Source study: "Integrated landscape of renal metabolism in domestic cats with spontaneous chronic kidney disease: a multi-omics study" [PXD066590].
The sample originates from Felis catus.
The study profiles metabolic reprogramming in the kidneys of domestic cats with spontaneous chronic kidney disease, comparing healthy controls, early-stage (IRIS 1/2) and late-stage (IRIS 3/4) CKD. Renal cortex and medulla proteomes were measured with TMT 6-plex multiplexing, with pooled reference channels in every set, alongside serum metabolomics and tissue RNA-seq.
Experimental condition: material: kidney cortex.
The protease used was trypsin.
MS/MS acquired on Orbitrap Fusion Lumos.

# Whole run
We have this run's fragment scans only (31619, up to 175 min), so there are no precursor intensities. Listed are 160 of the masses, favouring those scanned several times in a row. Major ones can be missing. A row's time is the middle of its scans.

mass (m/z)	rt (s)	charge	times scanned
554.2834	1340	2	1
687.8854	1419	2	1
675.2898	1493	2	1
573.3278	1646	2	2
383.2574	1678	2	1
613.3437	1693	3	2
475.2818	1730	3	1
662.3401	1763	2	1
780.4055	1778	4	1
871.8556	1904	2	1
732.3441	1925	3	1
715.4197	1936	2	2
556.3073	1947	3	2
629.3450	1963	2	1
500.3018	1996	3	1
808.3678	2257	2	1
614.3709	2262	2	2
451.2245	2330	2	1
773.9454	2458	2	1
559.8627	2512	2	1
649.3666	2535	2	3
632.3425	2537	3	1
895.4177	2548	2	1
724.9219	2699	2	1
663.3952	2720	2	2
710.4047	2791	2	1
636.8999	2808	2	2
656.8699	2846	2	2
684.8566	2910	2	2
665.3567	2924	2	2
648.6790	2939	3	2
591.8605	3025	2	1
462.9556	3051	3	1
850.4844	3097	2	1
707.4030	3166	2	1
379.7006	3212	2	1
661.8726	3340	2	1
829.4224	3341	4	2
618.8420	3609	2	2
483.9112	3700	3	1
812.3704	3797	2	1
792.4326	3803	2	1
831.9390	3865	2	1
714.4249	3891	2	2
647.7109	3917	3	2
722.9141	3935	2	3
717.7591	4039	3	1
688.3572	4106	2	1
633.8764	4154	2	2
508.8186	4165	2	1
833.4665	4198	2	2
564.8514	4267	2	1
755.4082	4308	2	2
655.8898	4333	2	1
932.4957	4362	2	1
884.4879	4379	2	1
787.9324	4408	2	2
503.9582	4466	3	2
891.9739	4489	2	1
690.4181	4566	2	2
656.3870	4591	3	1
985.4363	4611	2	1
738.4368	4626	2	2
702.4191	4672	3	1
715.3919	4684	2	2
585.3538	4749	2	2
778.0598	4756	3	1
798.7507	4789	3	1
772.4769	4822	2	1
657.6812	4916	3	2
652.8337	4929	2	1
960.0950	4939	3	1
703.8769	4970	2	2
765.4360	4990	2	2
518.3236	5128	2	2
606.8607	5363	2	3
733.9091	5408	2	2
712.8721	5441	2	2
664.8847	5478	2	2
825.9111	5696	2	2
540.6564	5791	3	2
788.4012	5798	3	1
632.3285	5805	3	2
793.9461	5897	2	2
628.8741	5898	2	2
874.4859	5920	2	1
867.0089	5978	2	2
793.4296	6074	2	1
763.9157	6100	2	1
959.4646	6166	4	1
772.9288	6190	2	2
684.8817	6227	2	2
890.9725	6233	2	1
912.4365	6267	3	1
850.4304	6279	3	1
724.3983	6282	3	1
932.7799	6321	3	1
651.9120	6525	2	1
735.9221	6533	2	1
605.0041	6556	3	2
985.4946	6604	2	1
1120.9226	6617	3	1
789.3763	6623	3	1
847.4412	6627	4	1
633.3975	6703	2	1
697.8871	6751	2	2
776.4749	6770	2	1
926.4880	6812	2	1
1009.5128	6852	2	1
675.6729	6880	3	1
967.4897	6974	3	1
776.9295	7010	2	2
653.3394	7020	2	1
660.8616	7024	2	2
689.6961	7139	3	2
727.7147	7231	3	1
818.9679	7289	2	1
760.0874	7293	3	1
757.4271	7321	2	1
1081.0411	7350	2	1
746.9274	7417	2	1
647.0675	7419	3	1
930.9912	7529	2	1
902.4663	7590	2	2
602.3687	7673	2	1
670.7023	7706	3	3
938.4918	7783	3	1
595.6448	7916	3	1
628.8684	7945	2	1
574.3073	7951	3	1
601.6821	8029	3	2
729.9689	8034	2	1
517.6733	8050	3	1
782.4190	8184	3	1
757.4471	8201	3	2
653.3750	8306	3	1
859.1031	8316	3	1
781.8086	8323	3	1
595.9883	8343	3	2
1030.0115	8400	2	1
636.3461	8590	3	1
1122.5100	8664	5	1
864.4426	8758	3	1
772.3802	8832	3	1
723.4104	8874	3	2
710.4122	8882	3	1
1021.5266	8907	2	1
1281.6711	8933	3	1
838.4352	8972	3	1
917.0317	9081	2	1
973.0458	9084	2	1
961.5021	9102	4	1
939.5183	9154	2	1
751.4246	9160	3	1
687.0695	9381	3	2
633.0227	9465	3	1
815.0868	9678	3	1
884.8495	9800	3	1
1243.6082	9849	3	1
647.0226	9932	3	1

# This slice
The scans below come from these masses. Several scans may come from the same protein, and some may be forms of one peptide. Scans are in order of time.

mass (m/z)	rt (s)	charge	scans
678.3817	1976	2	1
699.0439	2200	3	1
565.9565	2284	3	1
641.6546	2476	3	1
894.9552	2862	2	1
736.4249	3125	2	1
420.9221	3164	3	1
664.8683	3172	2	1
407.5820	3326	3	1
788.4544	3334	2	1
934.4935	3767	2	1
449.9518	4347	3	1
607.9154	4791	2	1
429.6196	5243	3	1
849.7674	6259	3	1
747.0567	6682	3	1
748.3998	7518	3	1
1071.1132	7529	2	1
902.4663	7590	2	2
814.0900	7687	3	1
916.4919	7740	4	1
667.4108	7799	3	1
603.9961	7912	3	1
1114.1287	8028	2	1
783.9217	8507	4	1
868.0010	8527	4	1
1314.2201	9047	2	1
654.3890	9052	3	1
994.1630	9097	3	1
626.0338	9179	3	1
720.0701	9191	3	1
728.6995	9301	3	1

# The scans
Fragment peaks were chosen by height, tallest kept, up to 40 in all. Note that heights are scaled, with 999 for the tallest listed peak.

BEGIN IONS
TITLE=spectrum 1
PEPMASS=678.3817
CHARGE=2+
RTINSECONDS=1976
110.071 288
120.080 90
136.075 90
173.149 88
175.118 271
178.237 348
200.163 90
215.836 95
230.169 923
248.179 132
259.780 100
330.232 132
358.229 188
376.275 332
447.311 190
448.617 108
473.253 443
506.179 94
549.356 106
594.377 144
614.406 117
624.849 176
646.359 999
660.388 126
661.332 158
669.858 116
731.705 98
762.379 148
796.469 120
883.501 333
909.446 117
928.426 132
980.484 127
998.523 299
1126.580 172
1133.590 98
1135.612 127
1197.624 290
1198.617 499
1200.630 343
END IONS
Peak assignments:
230.17 cleaved tag
473.25 b2
883.50 y6
376.28 y1
998.52 y7
447.31 y2
358.23 b1
661.33 b4
762.38 b5
594.38 y3
330.23 a1
980.48 b7
796.47 y5
909.45 b6
120.08 imm. F
Match: [TMT6plex]-QDSTTFAK[TMT6plex] 99%
Source protein: LIM domain 7 (LMO7, A0ABI7W017)

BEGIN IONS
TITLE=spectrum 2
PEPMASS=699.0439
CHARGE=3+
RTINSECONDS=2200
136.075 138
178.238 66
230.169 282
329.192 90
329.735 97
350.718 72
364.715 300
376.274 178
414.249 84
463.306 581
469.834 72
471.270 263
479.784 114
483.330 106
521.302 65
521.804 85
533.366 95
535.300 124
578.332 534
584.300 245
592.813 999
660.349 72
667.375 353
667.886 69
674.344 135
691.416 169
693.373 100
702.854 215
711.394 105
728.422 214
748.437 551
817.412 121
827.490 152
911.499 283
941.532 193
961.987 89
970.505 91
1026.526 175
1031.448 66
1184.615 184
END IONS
Peak assignments:
592.81 b9^2+
463.31 y2
748.44 y5
578.33 y3
364.72 b5^2+
911.50 y6
230.17 cleaved tag
471.27 b7^2+
584.30 b9-NH3^2+
702.85 b11^2+
728.42 b5
941.53 b7
1184.62 b9
376.27 y1
1026.53 y7
691.42 y4
827.49 b6
136.08 imm. Y
674.34 b10^2+
535.30 b8^2+
711.39 b5-NH3
414.25 b6^2+
Match: [TMT6plex]-RAAAEVNQDYGLDSK[TMT6plex] 99%
Source protein: Fumarate hydratase, mitochondrial (FH, A0ABI7WHS5)

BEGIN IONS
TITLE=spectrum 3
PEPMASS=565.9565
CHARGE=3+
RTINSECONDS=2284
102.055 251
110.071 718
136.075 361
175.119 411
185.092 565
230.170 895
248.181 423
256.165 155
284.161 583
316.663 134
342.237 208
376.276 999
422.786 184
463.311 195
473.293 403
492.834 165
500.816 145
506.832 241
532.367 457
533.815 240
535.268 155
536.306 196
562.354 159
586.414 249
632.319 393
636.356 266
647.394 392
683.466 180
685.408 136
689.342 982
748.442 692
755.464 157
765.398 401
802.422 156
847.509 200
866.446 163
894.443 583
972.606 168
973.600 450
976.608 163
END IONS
Peak assignments:
689.34 y6
230.17 cleaved tag
894.44 b5
175.12 y1
473.29 b2
765.40 b4
632.32 y5
136.08 imm. Y
636.36 b3
102.06 imm. E
866.45 a5
802.42 y7
535.27 y4
316.66 y5^2+
Match: K[TMT6plex]DYEEIGPSIC[Carbamidomethyl]R 99%
Source protein: Actin related protein 3 (ACTR3, A0ABI7YWM1)

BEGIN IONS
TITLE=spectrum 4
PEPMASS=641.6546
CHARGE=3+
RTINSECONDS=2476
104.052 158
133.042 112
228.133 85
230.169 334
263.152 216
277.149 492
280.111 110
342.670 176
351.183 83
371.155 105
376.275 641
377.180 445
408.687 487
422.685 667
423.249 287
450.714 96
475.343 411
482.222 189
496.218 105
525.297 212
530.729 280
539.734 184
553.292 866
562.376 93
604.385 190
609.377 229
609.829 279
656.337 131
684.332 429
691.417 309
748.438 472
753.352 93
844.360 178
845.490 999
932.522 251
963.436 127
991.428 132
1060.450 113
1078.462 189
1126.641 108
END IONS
Peak assignments:
845.49 y6
553.29 b3
422.69 b5^2+
376.28 y1
277.15 b3^2+
748.44 y5
684.33 b4
475.34 y2
230.17 cleaved tag
691.42 y4
423.25 y6^2+
530.73 b7-H2O^2+
932.52 y7
525.30 a3
604.39 y3
1078.46 b7
539.73 b7^2+
844.36 b5
342.67 b4^2+
104.05 imm. M
991.43 b6
656.34 a4
963.44 a6
1060.45 b7-H2O
133.04 imm. C(cam)
371.16 int PGSE
496.22 b6^2+
Match: [TMT6plex]-EGHMC[Carbamidomethyl]FSPGSEVK[TMT6plex] 99%
Source protein: Galectin (LGALS2, A0ABI7ZHP8)

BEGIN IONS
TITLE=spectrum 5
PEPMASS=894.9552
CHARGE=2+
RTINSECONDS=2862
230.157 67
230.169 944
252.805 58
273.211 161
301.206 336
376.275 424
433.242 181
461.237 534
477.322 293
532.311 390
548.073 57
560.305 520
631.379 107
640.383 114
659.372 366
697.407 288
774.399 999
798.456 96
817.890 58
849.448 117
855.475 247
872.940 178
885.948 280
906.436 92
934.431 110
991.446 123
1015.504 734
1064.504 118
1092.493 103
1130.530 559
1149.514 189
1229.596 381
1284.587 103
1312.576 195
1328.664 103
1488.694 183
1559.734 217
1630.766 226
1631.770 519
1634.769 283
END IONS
Peak assignments:
774.40 b5
230.17 cleaved tag
1015.50 y7
1130.53 y8
461.24 b2
560.31 b3
376.28 y1
532.31 a3
1229.60 y9
659.37 b4
301.21 b1
477.32 y2
697.41 y4
885.95 precursor-H2O^2+
855.48 y6
1312.58 b10
1149.51 b9
1488.69 y11
433.24 a2
273.21 a1
991.45 b7
1064.50 a8
640.38 y3
934.43 b6
631.38 a4
1092.49 b8
1284.59 a10
1328.66 y10
798.46 y5
906.44 a6
Match: [TMT6plex]-AC[Carbamidomethyl]VVDC[Carbamidomethyl]GTGYTK[TMT6plex] 99%
Source protein: Actin related protein 3 (ACTR3, A0ABI7YWM1)

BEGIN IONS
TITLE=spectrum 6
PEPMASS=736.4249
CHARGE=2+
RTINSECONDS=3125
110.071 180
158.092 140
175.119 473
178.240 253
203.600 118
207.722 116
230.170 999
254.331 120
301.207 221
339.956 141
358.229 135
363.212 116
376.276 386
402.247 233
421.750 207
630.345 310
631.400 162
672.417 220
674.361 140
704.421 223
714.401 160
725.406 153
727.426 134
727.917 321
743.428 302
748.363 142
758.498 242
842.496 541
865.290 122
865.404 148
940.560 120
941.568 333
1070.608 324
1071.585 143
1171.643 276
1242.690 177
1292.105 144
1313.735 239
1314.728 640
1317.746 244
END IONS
Peak assignments:
230.17 cleaved tag
842.50 b7
175.12 y1
941.57 b8
1070.61 b9
727.92 precursor-NH3^2+
630.35 b5
743.43 b6
1171.64 y11
402.25 y3
301.21 b1
725.41 b6-H2O
158.09 y1-NH3
358.23 b2
727.43 precursor-H2O^2+
Match: [TMT6plex]-AGNASLVVEQVR 99%
Source protein: B3/B4 tRNA-binding domain-containing protein (LRRC47, A0ABI8AMI9)

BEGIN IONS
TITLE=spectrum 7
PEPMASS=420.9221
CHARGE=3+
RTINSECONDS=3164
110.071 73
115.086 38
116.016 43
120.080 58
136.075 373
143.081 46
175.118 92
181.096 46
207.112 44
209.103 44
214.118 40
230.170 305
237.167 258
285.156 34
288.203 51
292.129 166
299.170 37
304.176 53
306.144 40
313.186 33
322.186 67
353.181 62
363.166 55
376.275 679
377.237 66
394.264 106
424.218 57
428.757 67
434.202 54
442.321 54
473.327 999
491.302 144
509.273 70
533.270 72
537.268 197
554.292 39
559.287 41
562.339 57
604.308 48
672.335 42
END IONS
Peak assignments:
473.33 y2
376.28 y1
136.08 imm. Y
230.17 cleaved tag
237.17 y2^2+
292.13 int YQ
533.27 b5
363.17 int AYQ
434.20 b4
604.31 b6
143.08 b2
306.14 b3
115.09 a2
299.17 int QVA
Match: AAYQVAALPK[TMT6plex] 99%
Source protein: 2-iminobutanoate/2-iminopropanoate deaminase (A0ABI7YKF6)

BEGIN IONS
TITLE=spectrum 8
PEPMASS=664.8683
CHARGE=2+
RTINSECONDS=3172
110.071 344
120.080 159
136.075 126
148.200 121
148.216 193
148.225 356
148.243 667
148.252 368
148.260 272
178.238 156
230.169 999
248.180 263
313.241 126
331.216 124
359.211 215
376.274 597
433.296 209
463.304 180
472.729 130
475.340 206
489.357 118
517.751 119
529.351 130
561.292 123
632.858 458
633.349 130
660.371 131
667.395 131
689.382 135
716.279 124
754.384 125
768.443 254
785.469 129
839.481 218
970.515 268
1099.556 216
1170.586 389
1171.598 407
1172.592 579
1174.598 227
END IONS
Peak assignments:
230.17 cleaved tag
376.27 y1
970.52 y7
768.44 y5
839.48 y6
359.21 b1
463.30 y2
120.08 imm. F
667.40 y4
331.22 a1
561.29 b3
Match: [TMT6plex]-EMATGFSK[TMT6plex] 99%
Source protein: Leukocyte receptor cluster member 4 (MBOAT7, A0ABI8AN35)

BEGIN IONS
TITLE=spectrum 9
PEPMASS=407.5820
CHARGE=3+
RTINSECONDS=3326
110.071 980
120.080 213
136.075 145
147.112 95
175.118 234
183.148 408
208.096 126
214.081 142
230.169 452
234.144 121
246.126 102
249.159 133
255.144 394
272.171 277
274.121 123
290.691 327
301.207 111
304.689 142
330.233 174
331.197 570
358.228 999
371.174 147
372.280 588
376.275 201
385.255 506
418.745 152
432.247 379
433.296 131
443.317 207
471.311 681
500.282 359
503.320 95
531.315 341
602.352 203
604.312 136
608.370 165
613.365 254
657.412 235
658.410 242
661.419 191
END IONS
Peak assignments:
358.23 b1
110.07 imm. H
471.31 b2
385.26 y3
230.17 cleaved tag
255.14 y2-NH3
500.28 y4
272.17 y2
613.37 y5
175.12 y1
443.32 a2
330.23 a1
608.37 b3
418.75 b5^2+
304.69 b3^2+
Match: [TMT6plex]-QIHIDIPR 99%
Source protein: Rab-GAP TBC domain-containing protein (TBC1D22B, A0ABI7YGE2)

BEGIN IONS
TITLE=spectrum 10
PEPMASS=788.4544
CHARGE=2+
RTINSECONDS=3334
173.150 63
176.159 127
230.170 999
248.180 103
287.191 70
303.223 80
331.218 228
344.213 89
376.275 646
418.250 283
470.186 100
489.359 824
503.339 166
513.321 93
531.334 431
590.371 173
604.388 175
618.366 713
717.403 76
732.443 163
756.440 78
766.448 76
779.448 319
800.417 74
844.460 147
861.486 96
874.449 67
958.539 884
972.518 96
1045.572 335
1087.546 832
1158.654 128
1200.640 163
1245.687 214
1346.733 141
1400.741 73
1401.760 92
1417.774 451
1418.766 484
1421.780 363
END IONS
Peak assignments:
230.17 cleaved tag
958.54 y6
1087.55 b8
489.36 y2
618.37 b4
376.28 y1
531.33 b3
1045.57 y7
779.45 precursor-H2O^2+
418.25 b2
331.22 b1
1245.69 y9
604.39 y3
590.37 a4
503.34 a3
1200.64 b9
732.44 y4
844.46 b6
1158.65 y8
470.19 int PEQD
861.49 y5
972.52 b7
513.32 b3-H2O
303.22 a1
Match: [TMT6plex]-TSLSPEQDIK[TMT6plex] 99%
Source protein: HotDog ACOT-type domain-containing protein (ACOT9, A0ABI7VY20)

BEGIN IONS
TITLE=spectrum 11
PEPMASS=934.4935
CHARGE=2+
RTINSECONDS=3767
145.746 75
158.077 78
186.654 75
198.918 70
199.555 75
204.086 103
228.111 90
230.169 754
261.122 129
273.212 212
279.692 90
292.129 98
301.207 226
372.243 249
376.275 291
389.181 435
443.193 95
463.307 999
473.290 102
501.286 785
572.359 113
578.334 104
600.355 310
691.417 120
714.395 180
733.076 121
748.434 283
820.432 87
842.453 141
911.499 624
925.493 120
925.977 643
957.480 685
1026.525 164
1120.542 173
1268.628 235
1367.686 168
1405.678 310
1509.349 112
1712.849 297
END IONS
Compared with scan 2, the neutral mass is about 227.14 Da lighter. Shared peaks include scan 2's y1, y2, y3, y4, y5, y6 and y7. Moved by the same mass: scan 2's b5 to 501.29 (b3 here), b6 to 600.36 (b4 here), b7 to 714.40 (b5 here), b9 to 957.48 (b7 here).
Peak assignments:
463.31 y2
501.29 b3
230.17 cleaved tag
957.48 b7
925.98 precursor-NH3^2+
911.50 y6
600.36 b4
1405.68 b11
376.28 y1
748.43 y5
372.24 b2
1268.63 y9
301.21 b1
273.21 a1
714.40 b5
1120.54 b8
1367.69 y10
1026.53 y7
842.45 b6
691.42 y4
925.49 precursor-H2O^2+
572.36 a4
578.33 y3
473.29 a3
Match: [TMT6plex]-AAEVNQDYGLDSK[TMT6plex] 99%
Source protein: Fumarate hydratase, mitochondrial (FH, A0ABI7WHS5)

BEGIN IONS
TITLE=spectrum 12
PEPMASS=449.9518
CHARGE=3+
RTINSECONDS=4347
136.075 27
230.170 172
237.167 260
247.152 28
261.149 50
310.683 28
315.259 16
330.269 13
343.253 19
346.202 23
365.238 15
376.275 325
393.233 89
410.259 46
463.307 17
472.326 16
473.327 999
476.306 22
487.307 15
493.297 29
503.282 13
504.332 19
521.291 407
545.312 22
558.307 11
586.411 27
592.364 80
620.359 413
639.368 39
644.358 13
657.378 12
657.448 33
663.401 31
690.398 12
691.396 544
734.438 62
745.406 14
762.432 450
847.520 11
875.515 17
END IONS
Compared with scan 7, the neutral mass is about 87.09 Da heavier. Shared peaks include scan 7's y1, y2 and y2^2+. Moved by the same mass: scan 7's b3 to 393.23 (b1 here), b4 to 521.29 (b2 here), b5 to 620.36 (b3 here), b6 to 691.40 (b4 here).
Peak assignments:
473.33 y2
691.40 b4
762.43 b5
620.36 b3
521.29 b2
376.28 y1
237.17 y2^2+
230.17 cleaved tag
393.23 b1
592.36 a3
734.44 a5
657.45 y4
663.40 a4
493.30 a2
586.41 y3
136.08 imm. Y
875.52 b6
365.24 a1
745.41 b5-NH3
503.28 b2-H2O
847.52 a6
Match: [TMT6plex]-YQVAALPK[TMT6plex] 99%
Source protein: 2-iminobutanoate/2-iminopropanoate deaminase (A0ABI7YKF6)

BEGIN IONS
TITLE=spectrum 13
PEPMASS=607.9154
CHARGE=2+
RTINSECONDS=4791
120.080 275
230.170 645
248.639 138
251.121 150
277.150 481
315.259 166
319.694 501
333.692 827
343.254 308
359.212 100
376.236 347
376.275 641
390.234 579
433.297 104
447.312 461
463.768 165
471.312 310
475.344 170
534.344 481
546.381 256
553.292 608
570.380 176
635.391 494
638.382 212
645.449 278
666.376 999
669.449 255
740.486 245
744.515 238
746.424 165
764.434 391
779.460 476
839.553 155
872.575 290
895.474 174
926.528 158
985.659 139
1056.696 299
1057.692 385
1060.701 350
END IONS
Peak assignments: none
Match: no confident match
Seems to contain ions of: [TMT6plex]-EHGLIFMETSAK[TMT6plex], charge 3, m/z 607.67; its peaks: y1 376.28, y2 447.31, y3 534.34, b3 553.29, y4 635.39, b4 666.38, y5 764.43, b5 779.46, y6 895.47, b6 926.53

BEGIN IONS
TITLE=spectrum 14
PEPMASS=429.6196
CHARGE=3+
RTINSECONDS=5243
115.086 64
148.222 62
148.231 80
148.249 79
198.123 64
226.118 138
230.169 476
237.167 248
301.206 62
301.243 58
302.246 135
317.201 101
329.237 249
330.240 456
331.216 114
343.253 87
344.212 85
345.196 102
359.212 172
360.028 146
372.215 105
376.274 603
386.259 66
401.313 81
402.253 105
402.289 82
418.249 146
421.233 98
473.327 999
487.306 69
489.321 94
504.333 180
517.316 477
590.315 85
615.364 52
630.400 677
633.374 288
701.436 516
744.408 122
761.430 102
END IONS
Peak assignments:
473.33 y2
630.40 b4
376.27 y1
701.44 b5
517.32 b3
230.17 cleaved tag
237.17 y2^2+
418.25 b2
317.20 b1
489.32 a3
Match: [TMT6plex]-STVLAIPK[TMT6plex] 99%
Source protein: Transglutaminase-like domain-containing protein (F13A1, A0ABI7ZRT8)

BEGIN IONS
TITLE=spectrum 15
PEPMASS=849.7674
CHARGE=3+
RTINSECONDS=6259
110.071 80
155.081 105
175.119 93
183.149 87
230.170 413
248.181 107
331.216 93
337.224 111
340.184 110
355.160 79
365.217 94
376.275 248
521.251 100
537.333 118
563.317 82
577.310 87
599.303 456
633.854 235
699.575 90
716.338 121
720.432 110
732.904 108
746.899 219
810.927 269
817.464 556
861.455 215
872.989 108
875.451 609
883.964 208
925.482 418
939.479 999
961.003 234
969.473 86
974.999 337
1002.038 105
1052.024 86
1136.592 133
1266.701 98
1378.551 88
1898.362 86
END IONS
Peak assignments:
939.48 b14^2+
875.45 b13^2+
599.30 y6
230.17 cleaved tag
975.00 b15^2+
810.93 b12^2+
633.85 b9^2+
746.90 b11^2+
1136.59 b8-NH3
716.34 b4
340.18 int LPE
155.08 int PG
1266.70 b9
365.22 int PGPL
331.22 a1
577.31 b8^2+
1052.02 b17^2+
355.16 int PEQ
Match: [TMT6plex]-ENQDRPLALPEQEQAPGPLES 90%
Source protein: Apolipoprotein A-IV (APOA4, M3W955)

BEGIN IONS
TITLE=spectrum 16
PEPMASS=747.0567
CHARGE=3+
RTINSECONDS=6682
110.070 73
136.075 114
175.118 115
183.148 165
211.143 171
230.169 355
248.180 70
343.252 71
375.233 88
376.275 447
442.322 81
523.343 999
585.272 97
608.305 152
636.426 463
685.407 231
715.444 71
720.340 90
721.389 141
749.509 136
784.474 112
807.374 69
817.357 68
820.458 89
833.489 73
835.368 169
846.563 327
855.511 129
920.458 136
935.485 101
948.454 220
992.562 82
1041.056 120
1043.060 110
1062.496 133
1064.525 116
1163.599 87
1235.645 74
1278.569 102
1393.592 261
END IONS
Peak assignments: none
Match: not identified

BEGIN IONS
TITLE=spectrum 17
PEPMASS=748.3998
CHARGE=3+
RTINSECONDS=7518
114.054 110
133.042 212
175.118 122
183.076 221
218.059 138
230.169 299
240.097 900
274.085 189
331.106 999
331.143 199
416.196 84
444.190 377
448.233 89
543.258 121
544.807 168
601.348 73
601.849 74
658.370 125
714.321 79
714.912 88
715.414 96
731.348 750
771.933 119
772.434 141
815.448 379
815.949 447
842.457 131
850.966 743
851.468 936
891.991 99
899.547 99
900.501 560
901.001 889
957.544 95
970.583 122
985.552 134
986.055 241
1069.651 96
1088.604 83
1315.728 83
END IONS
Peak assignments:
230.17 cleaved tag
842.46 y7-NH3
175.12 y1
Match: [TMT6plex]-WEGNQALAERTRDQLAR 30% or [TMT6plex]-GGWGHGYPLYQLGNPQLR isolated at M+1 20% or something unlisted 50%

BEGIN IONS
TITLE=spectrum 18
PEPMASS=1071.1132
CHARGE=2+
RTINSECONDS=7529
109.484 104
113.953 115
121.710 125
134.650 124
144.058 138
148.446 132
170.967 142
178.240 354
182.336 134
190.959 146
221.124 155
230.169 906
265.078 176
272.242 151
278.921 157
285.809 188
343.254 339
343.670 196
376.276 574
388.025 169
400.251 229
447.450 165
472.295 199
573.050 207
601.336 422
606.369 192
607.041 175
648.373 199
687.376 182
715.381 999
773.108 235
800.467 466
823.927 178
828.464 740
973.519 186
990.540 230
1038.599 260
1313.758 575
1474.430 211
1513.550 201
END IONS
Peak assignments:
715.38 b4
230.17 cleaved tag
828.46 b5
1313.76 y9
376.28 y1
800.47 a5
601.34 b3
343.25 b1
1038.60 b7
990.54 y6
648.37 y9-H2O^2+
472.30 b2
606.37 y3
973.52 y6-NH3
Match: [TMT6plex]-LEENLPILQQQTEK[TMT6plex] 99%
Source protein: Perilipin (PLIN3, A0ABI8AS21)

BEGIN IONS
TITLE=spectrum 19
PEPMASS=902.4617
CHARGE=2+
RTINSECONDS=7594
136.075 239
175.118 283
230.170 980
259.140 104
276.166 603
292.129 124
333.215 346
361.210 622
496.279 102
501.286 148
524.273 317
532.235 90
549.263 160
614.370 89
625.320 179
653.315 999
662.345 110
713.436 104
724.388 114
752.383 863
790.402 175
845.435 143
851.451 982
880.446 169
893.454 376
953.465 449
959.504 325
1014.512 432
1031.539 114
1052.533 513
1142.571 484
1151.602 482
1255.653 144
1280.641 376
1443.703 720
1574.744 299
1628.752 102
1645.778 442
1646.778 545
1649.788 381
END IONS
Peak assignments:
653.32 b3
851.45 b5
230.17 cleaved tag
752.38 b4
1443.70 y12
361.21 b1
276.17 y2
1052.53 y9
1142.57 b7
1151.60 y10
953.47 y8
1014.51 b6
1280.64 y11
893.45 precursor-H2O^2+
333.22 a1
524.27 b2
175.12 y1
136.08 imm. Y
625.32 a3
790.40 y7
549.26 y5
1255.65 b8
292.13 int YQ
724.39 a4
662.35 y6
259.14 y2-NH3
496.28 a2
532.24 y5-NH3
Match: [TMT6plex]-MYEVVYQIGSETR 99%
Source protein: Prenylcysteine oxidase 1 (PCYOX1, A0ABI7X930)

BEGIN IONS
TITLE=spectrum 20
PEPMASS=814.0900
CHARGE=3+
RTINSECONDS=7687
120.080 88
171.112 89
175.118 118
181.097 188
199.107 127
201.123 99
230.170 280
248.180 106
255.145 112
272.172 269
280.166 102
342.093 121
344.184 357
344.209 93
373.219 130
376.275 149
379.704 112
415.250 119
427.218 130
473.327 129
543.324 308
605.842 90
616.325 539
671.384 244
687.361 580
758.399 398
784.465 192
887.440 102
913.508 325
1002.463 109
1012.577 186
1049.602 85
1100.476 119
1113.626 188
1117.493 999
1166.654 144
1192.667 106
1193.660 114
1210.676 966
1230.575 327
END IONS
Peak assignments:
1117.49 b9
1210.68 y11
687.36 b5
616.33 b4
758.40 b6
1230.58 b10
913.51 y8
543.32 y5
230.17 cleaved tag
272.17 y2
671.38 y6
784.47 y7
1113.63 y10
181.10 int PT-H2O
1012.58 y9
373.22 y3
427.22 int DLPT
199.11 int PT
1100.48 b9-NH3
415.25 b2
175.12 y1
1193.66 y11-NH3
255.15 y2-NH3
1002.46 b8
1192.67 y11-H2O
887.44 b7
201.12 int TV
344.21 b1
605.84 y11^2+
171.11 int GL
Match: [TMT6plex]-NASNAAEDDLPTVELQGLTPR 99%
Source protein: Transglutaminase-like domain-containing protein (F13A1, A0ABI7ZRT8)

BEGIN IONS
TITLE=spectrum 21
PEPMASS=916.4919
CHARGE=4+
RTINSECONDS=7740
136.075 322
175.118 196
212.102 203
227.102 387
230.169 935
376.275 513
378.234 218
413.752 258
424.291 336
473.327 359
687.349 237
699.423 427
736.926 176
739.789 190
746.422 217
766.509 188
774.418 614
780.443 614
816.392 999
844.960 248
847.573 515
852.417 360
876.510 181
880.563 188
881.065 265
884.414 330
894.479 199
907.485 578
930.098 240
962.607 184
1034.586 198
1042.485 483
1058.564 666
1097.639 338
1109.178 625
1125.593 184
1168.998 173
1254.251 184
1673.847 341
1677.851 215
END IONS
Peak assignments:
230.17 cleaved tag
376.28 y1
699.42 y4
473.33 y2
1097.64 b11
1125.59 y8
Match: [TMT6plex]-AVAAAAAAAVTPAAIAAPTTTSAQEEPEAEPEPK[TMT6plex] isolated at M+2 60% or something unlisted 40%
Source protein: PWI domain-containing protein (SRRM1, A0ABI8ACI0), if the peptide is right

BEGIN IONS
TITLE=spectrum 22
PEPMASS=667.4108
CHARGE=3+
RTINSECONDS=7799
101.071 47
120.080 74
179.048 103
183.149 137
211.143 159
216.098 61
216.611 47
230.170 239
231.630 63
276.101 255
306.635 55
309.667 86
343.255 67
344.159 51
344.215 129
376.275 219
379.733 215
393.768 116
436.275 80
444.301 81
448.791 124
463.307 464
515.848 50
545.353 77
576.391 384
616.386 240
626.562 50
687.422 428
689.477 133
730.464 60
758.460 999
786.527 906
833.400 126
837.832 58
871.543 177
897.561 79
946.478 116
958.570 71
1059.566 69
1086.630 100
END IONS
Peak assignments:
758.46 b6
786.53 y5
463.31 y2
687.42 b5
576.39 y3
616.39 b4
230.17 cleaved tag
376.28 y1
871.54 b7
211.14 int PL
183.15 int PL-CO
689.48 y4
448.79 y6-H2O^2+
393.77 y5^2+
1086.63 b10
444.30 b2
897.56 y6-NH3
545.35 b3
958.57 b8
216.10 int SGA
730.46 a6
344.16 int SGAQ
101.07 imm. Q
Match: [TMT6plex]-TLTAAAISGAQPLLSK[TMT6plex] 99%
Source protein: Perilipin (PLIN3, A0ABI8AS21)

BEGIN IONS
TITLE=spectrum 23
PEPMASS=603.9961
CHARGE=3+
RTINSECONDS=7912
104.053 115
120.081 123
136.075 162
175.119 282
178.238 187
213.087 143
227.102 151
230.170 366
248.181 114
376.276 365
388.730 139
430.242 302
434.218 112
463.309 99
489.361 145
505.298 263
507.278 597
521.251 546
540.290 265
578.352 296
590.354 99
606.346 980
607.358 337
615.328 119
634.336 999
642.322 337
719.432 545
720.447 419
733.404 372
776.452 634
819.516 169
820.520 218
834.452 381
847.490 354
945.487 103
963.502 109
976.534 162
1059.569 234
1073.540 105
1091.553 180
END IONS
Peak assignments:
634.34 y5
606.35 b3
776.45 b5
507.28 b2
521.25 y4
719.43 b4
834.45 y7
733.40 y6
230.17 cleaved tag
847.49 b6
578.35 a3
175.12 y1
1059.57 b8-H2O
1091.55 y10
136.08 imm. Y
976.53 b7
104.05 imm. M
434.22 y3
963.50 y8
1073.54 y10-H2O
945.49 y8-H2O
Match: [TMT6plex]-YNVLGAETVISQMR 99%
Source protein: Uncharacterized protein (HNRNPUL2, A0ABI7YLJ9)
Probably co-isolated: [TMT6plex]-LYTLVMTDPDAPSR, charge 3, m/z 603.32; its peaks: y4 430.24, y6 642.32, b4 720.45, b5 819.52

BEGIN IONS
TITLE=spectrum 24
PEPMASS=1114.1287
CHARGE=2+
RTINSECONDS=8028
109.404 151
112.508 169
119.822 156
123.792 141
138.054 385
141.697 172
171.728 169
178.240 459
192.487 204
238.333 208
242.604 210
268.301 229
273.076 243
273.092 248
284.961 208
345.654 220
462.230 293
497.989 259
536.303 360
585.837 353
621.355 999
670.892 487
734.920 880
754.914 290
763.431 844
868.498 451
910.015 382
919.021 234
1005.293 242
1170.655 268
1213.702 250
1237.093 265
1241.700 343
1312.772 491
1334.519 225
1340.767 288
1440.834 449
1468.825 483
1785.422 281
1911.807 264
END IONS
Peak assignments:
621.36 b10^2+
734.92 b12^2+
763.43 b13^2+
1312.77 a11
670.89 b11^2+
1468.83 b12
868.50 b15^2+
1440.83 a12
910.02 b16-H2O^2+
1241.70 b10
754.91 b13-NH3^2+
1340.77 b11
1170.66 b9
1213.70 a10
919.02 b16^2+
Match: [TMT6plex]-GSRVEIEAVAVQGPLTTASL 90%
Source protein: 2-iminobutanoate/2-iminopropanoate deaminase (A0ABI7YKF6)

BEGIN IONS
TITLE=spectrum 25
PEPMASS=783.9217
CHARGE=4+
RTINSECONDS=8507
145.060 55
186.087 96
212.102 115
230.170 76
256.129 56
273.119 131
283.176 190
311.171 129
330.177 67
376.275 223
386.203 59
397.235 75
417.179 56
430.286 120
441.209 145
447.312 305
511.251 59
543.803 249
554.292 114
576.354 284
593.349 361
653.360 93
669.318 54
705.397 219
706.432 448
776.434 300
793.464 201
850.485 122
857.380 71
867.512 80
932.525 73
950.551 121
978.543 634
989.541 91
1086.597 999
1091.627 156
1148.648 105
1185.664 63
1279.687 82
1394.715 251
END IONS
Peak assignments:
1086.60 y9
978.54 b7
706.43 b4
593.35 b3
447.31 y2
776.43 y5
576.35 y3
1394.72 b11
543.80 y9^2+
376.28 y1
705.40 y4
793.46 b5
1091.63 b8
441.21 int PASGQ
273.12 int SGQ
311.17 int VPGG
850.49 b6
950.55 a7
430.29 b2
212.10 int PGG
554.29 int PASGQL
1148.65 b9
186.09 int GQ
989.54 y8
1279.69 b10
230.17 cleaved tag
932.53 y7
1185.66 y10
511.25 int PGGVAE
386.20 int ISGQ
417.18 int IGMD
256.13 int PAS
145.06 int SG
Match: [TMT6plex]-TVYISGQIGMDPASGQLVPGGVAEEAK[TMT6plex] 99%
Source protein: 2-iminobutanoate/2-iminopropanoate deaminase (A0ABI7YKF6)

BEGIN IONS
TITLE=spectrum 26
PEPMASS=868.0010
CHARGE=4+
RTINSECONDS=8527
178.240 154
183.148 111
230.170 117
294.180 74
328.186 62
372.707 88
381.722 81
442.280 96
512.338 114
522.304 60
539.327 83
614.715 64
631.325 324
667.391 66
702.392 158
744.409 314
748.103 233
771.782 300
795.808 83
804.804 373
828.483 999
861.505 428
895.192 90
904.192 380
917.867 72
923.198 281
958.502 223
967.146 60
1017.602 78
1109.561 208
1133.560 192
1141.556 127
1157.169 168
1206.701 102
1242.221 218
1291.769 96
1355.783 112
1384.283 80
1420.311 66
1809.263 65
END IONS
Against scan 24, this peptide measures about 1241.73 Da heavier. Shifted by that mass, divided by the ion's charge: that scan's b10^2+ to 1242.22 (b20^2+ here), b12^2+ to 1355.78 (b22^2+ here), b13^2+ to 1384.28 (b23^2+ here).
Peak assignments:
828.48 b20^3+
861.51 b21^3+
904.19 b22^3+
804.80 b19^3+
771.78 b18^3+
923.20 b23^3+
748.10 b17^3+
1242.22 b20^2+
1157.17 b18^2+
230.17 cleaved tag
512.34 int PK[TMT6plex]G
1355.78 b22^2+
1206.70 b19^2+
1384.28 b23^2+
667.39 b15^3+
Match: [TMT6plex]-AAYQVAALPK[TMT6plex]GSRVEIEAVAVQGPLTTASL 90%
Source protein: 2-iminobutanoate/2-iminopropanoate deaminase (A0ABI7YKF6)

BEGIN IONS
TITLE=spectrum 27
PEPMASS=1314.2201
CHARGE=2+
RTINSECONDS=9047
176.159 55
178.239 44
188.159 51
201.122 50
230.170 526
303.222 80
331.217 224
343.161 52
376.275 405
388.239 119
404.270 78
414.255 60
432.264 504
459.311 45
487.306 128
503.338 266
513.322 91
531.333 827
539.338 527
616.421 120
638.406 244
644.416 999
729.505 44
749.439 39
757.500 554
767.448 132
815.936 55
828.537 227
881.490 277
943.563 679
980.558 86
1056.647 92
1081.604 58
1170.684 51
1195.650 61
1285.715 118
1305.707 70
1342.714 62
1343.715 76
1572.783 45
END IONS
Peak assignments:
644.42 b4
531.33 b3
943.56 b7
757.50 b5
539.34 y2
230.17 cleaved tag
432.26 b2
376.28 y1
881.49 y5
503.34 a3
638.41 y3
828.54 b6
331.22 b1
767.45 y4
616.42 a4
1285.72 b10
1056.65 b8
513.32 b3-H2O
980.56 y6
303.22 a1
404.27 a2
1343.72 y9 M+1
1305.71 precursor-NH3^2+
1342.71 y9
1195.65 y8
414.26 b2-H2O
1081.60 y7
343.16 int DIN
1170.68 b9
201.12 int TV
729.51 a5
749.44 y4-H2O
Match: [TMT6plex]-TTVLLADINDFNTVNEVYK[TMT6plex] 99%
Source protein: 2-iminobutanoate/2-iminopropanoate deaminase (A0ABI7YKF6)

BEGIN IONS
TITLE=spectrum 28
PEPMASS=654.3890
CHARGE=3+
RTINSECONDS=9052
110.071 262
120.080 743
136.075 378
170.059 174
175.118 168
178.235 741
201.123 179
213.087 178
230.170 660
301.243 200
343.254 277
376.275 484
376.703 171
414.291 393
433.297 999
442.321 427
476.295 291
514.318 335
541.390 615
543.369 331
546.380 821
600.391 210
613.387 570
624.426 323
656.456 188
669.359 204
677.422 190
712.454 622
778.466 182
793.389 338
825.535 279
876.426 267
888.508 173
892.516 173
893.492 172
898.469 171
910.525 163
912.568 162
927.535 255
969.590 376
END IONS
Peak assignments:
433.30 y2
546.38 y3
230.17 cleaved tag
712.45 b5
613.39 b4
376.28 y1
969.59 b8
514.32 b3
825.54 b6
301.24 a1
677.42 y4
778.47 y5
893.49 y6
912.57 b7
Match: [TMT6plex]-VGQVVLSGVDTMLGK[TMT6plex] 99%
Source protein: Perilipin (PLIN3, A0ABI8AS21)

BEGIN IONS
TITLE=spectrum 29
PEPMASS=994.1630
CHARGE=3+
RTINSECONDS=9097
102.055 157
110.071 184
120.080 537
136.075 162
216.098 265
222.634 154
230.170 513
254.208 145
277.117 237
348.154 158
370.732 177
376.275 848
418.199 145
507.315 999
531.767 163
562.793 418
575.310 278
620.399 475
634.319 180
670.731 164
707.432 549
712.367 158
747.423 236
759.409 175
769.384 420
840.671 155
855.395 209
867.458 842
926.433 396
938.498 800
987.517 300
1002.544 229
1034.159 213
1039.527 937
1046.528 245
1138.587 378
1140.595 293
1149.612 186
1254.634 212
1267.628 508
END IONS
Peak assignments:
507.32 y2
1039.53 b10
376.28 y1
867.46 y5
938.50 y6
707.43 y4
120.08 imm. F
230.17 cleaved tag
1267.63 b12
620.40 y3
926.43 b9
1138.59 b11
1140.60 y8
216.10 int NT
277.12 b2
1254.63 y9
855.40 b8
110.07 imm. H
634.32 b12^2+
348.15 b3
102.06 imm. E
Match: FEALAAHDALVELSGAMNTTAC[Carbamidomethyl]SLMK[TMT6plex] 99%
Source protein: Fumarate hydratase, mitochondrial (FH, A0ABI7WHS5)

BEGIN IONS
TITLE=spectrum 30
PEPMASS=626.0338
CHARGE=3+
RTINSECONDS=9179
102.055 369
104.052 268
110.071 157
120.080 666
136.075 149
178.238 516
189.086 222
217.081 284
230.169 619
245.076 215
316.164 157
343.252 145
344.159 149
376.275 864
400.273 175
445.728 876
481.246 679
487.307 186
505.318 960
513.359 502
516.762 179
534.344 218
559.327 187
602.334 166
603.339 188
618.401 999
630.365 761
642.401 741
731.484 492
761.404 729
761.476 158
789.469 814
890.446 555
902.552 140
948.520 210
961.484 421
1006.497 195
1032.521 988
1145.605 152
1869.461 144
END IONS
Peak assignments:
618.40 y3
1032.52 b8
505.32 y2
376.28 y1
630.37 b4
761.40 b5
230.17 cleaved tag
890.45 b6
731.48 y4
961.48 b7
102.06 imm. E
104.05 imm. M
559.33 b3
487.31 y2-H2O
1145.61 b9
Match: [TMT6plex]-TLDAMEAALLLEK[TMT6plex] 98%
Source protein: Ferritin light chain (FTL, Q2MHN1)

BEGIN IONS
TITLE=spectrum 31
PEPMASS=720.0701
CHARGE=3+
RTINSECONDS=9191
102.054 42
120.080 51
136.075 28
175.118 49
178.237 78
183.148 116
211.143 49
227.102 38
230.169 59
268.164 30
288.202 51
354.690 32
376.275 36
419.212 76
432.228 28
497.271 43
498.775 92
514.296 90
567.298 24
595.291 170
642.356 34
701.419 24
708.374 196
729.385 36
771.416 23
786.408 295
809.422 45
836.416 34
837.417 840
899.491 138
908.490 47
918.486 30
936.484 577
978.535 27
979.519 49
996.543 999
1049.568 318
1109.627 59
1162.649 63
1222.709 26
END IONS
Peak assignments:
996.54 y9
837.42 b5
936.48 b6
1049.57 b7
786.41 y7
708.37 b4
595.29 b3
899.49 y8
183.15 int LP-CO
498.78 y9^2+
514.30 y4
1162.65 b8
1109.63 y10
230.17 cleaved tag
288.20 y2
211.14 int LP
175.12 y1
979.52 y9-NH3
908.49 a6
809.42 a5
497.27 y4-NH3
102.05 imm. E
227.10 int PE
729.39 y6
642.36 y5
268.16 int PLG
136.08 imm. Y
432.23 b2
978.54 y9-H2O
1222.71 y11
567.30 a3
Match: [TMT6plex]-DSYIEVLLPLGSQPELR 99%
Source protein: HotDog ACOT-type domain-containing protein (ACOT9, A0ABI7VY20)

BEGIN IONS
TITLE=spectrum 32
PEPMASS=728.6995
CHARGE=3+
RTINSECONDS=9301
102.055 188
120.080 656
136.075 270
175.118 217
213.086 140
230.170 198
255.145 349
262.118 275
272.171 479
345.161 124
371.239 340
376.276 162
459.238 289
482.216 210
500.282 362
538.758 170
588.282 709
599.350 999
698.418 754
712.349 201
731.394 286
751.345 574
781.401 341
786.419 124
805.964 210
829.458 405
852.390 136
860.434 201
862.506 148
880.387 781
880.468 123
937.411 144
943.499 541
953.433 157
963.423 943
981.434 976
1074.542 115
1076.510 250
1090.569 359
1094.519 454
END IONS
Peak assignments:
599.35 y5
981.43 b6
963.42 b6-H2O
880.39 b5
698.42 y6
588.28 b3
120.08 imm. F
751.35 b4
943.50 y8
272.17 y2
1094.52 b7
829.46 y7
500.28 y4
1090.57 y9
255.15 y2-NH3
371.24 y3
459.24 b2
262.12 int FN
136.08 imm. Y
1076.51 b7-H2O
175.12 y1
230.17 cleaved tag
102.06 imm. E
953.43 a6
852.39 a5
345.16 int NMV
Match: [TMT6plex]-NDEYETLFNMVVEVPR 99%
Source protein: inorganic diphosphatase (PPA2, A0ABI7ZF46)

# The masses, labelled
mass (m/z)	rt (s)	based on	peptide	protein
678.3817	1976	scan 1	[TMT6plex]-QDSTTFAK[TMT6plex]	LMO7
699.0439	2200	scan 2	[TMT6plex]-RAAAEVNQDYGLDSK[TMT6plex]	Fumarate hydratase, mitochondrial (A0ABI7WHS5)
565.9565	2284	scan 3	K[TMT6plex]DYEEIGPSIC[Carbamidomethyl]R	ACTR3
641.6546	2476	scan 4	[TMT6plex]-EGHMC[Carbamidomethyl]FSPGSEVK[TMT6plex]	LGALS2
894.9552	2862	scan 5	[TMT6plex]-AC[Carbamidomethyl]VVDC[Carbamidomethyl]GTGYTK[TMT6plex]	ACTR3
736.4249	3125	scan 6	[TMT6plex]-AGNASLVVEQVR	LRRC47
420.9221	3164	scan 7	AAYQVAALPK[TMT6plex]	2-iminobutanoate/2-iminopropanoate deaminase (A0ABI7YKF6)
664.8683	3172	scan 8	[TMT6plex]-EMATGFSK[TMT6plex]	MBOAT7
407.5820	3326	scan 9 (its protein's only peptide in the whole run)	[TMT6plex]-QIHIDIPR	TBC1D22B (rests on one peptide)
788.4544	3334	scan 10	[TMT6plex]-TSLSPEQDIK[TMT6plex]	ACOT9
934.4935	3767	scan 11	[TMT6plex]-AAEVNQDYGLDSK[TMT6plex]	Fumarate hydratase, mitochondrial (A0ABI7WHS5)
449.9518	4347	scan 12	[TMT6plex]-YQVAALPK[TMT6plex]	2-iminobutanoate/2-iminopropanoate deaminase (A0ABI7YKF6)
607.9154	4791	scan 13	unassigned	-
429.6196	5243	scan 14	[TMT6plex]-STVLAIPK[TMT6plex]	F13A1
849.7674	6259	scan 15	[TMT6plex]-ENQDRPLALPEQEQAPGPLES	APOA4
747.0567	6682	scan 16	unassigned	-
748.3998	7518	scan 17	[TMT6plex]-WEGNQALAERTRDQLAR (only a guess)	-
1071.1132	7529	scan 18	[TMT6plex]-LEENLPILQQQTEK[TMT6plex]	PLIN3
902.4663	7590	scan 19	[TMT6plex]-MYEVVYQIGSETR	PCYOX1
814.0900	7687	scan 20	[TMT6plex]-NASNAAEDDLPTVELQGLTPR	F13A1
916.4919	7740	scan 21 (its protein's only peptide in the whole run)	[TMT6plex]-AVAAAAAAAVTPAAIAAPTTTSAQEEPEAEPEPK[TMT6plex] isolated at M+2 (uncertain)	SRRM1, if the peptide is right (rests on one peptide)
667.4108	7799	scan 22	[TMT6plex]-TLTAAAISGAQPLLSK[TMT6plex]	PLIN3
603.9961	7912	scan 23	[TMT6plex]-YNVLGAETVISQMR	HNRNPUL2
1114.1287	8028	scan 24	[TMT6plex]-GSRVEIEAVAVQGPLTTASL	2-iminobutanoate/2-iminopropanoate deaminase (A0ABI7YKF6)
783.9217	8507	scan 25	[TMT6plex]-TVYISGQIGMDPASGQLVPGGVAEEAK[TMT6plex]	2-iminobutanoate/2-iminopropanoate deaminase (A0ABI7YKF6)
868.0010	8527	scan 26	[TMT6plex]-AAYQVAALPK[TMT6plex]GSRVEIEAVAVQGPLTTASL	2-iminobutanoate/2-iminopropanoate deaminase (A0ABI7YKF6)
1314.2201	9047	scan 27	[TMT6plex]-TTVLLADINDFNTVNEVYK[TMT6plex]	2-iminobutanoate/2-iminopropanoate deaminase (A0ABI7YKF6)
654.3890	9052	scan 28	[TMT6plex]-VGQVVLSGVDTMLGK[TMT6plex]	PLIN3
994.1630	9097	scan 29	FEALAAHDALVELSGAMNTTAC[Carbamidomethyl]SLMK[TMT6plex]	Fumarate hydratase, mitochondrial (A0ABI7WHS5)
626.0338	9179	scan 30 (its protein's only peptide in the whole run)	[TMT6plex]-TLDAMEAALLLEK[TMT6plex]	FTL (rests on one peptide)
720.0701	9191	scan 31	[TMT6plex]-DSYIEVLLPLGSQPELR	ACOT9
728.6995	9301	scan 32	[TMT6plex]-NDEYETLFNMVVEVPR	PPA2

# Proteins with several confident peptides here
- Scans 2, 11 and 29: 3 peptides of Fumarate hydratase, mitochondrial (FH, A0ABI7WHS5). These scans cover residues 123-137 and 334-359 of its 532 residues.
- Scans 3 and 5: 2 peptides of Actin related protein 3 (ACTR3, A0ABI7YWM1). These scans cover residues 7-18 and 398-409 of its 437 residues.
- Scans 7, 12, 24, 25, 26 and 27: 6 peptides of 2-iminobutanoate/2-iminopropanoate deaminase (A0ABI7YKF6). These scans cover residues 194-220, 243-261 and 272-301 of its 301 residues.
- Scans 10 and 31: 2 peptides of HotDog ACOT-type domain-containing protein (ACOT9, A0ABI7VY20). These scans cover residues 95-111 and 167-176 of its 449 residues.
- Scans 14 and 20: 2 peptides of Transglutaminase-like domain-containing protein (F13A1, A0ABI7ZRT8). These scans cover residues 18-38 and 625-632 of its 732 residues.
- Scans 18, 22 and 28: 3 peptides of Perilipin (PLIN3, A0ABI8AS21). These scans cover residues 75-90, 109-122 and 191-205 of its 444 residues.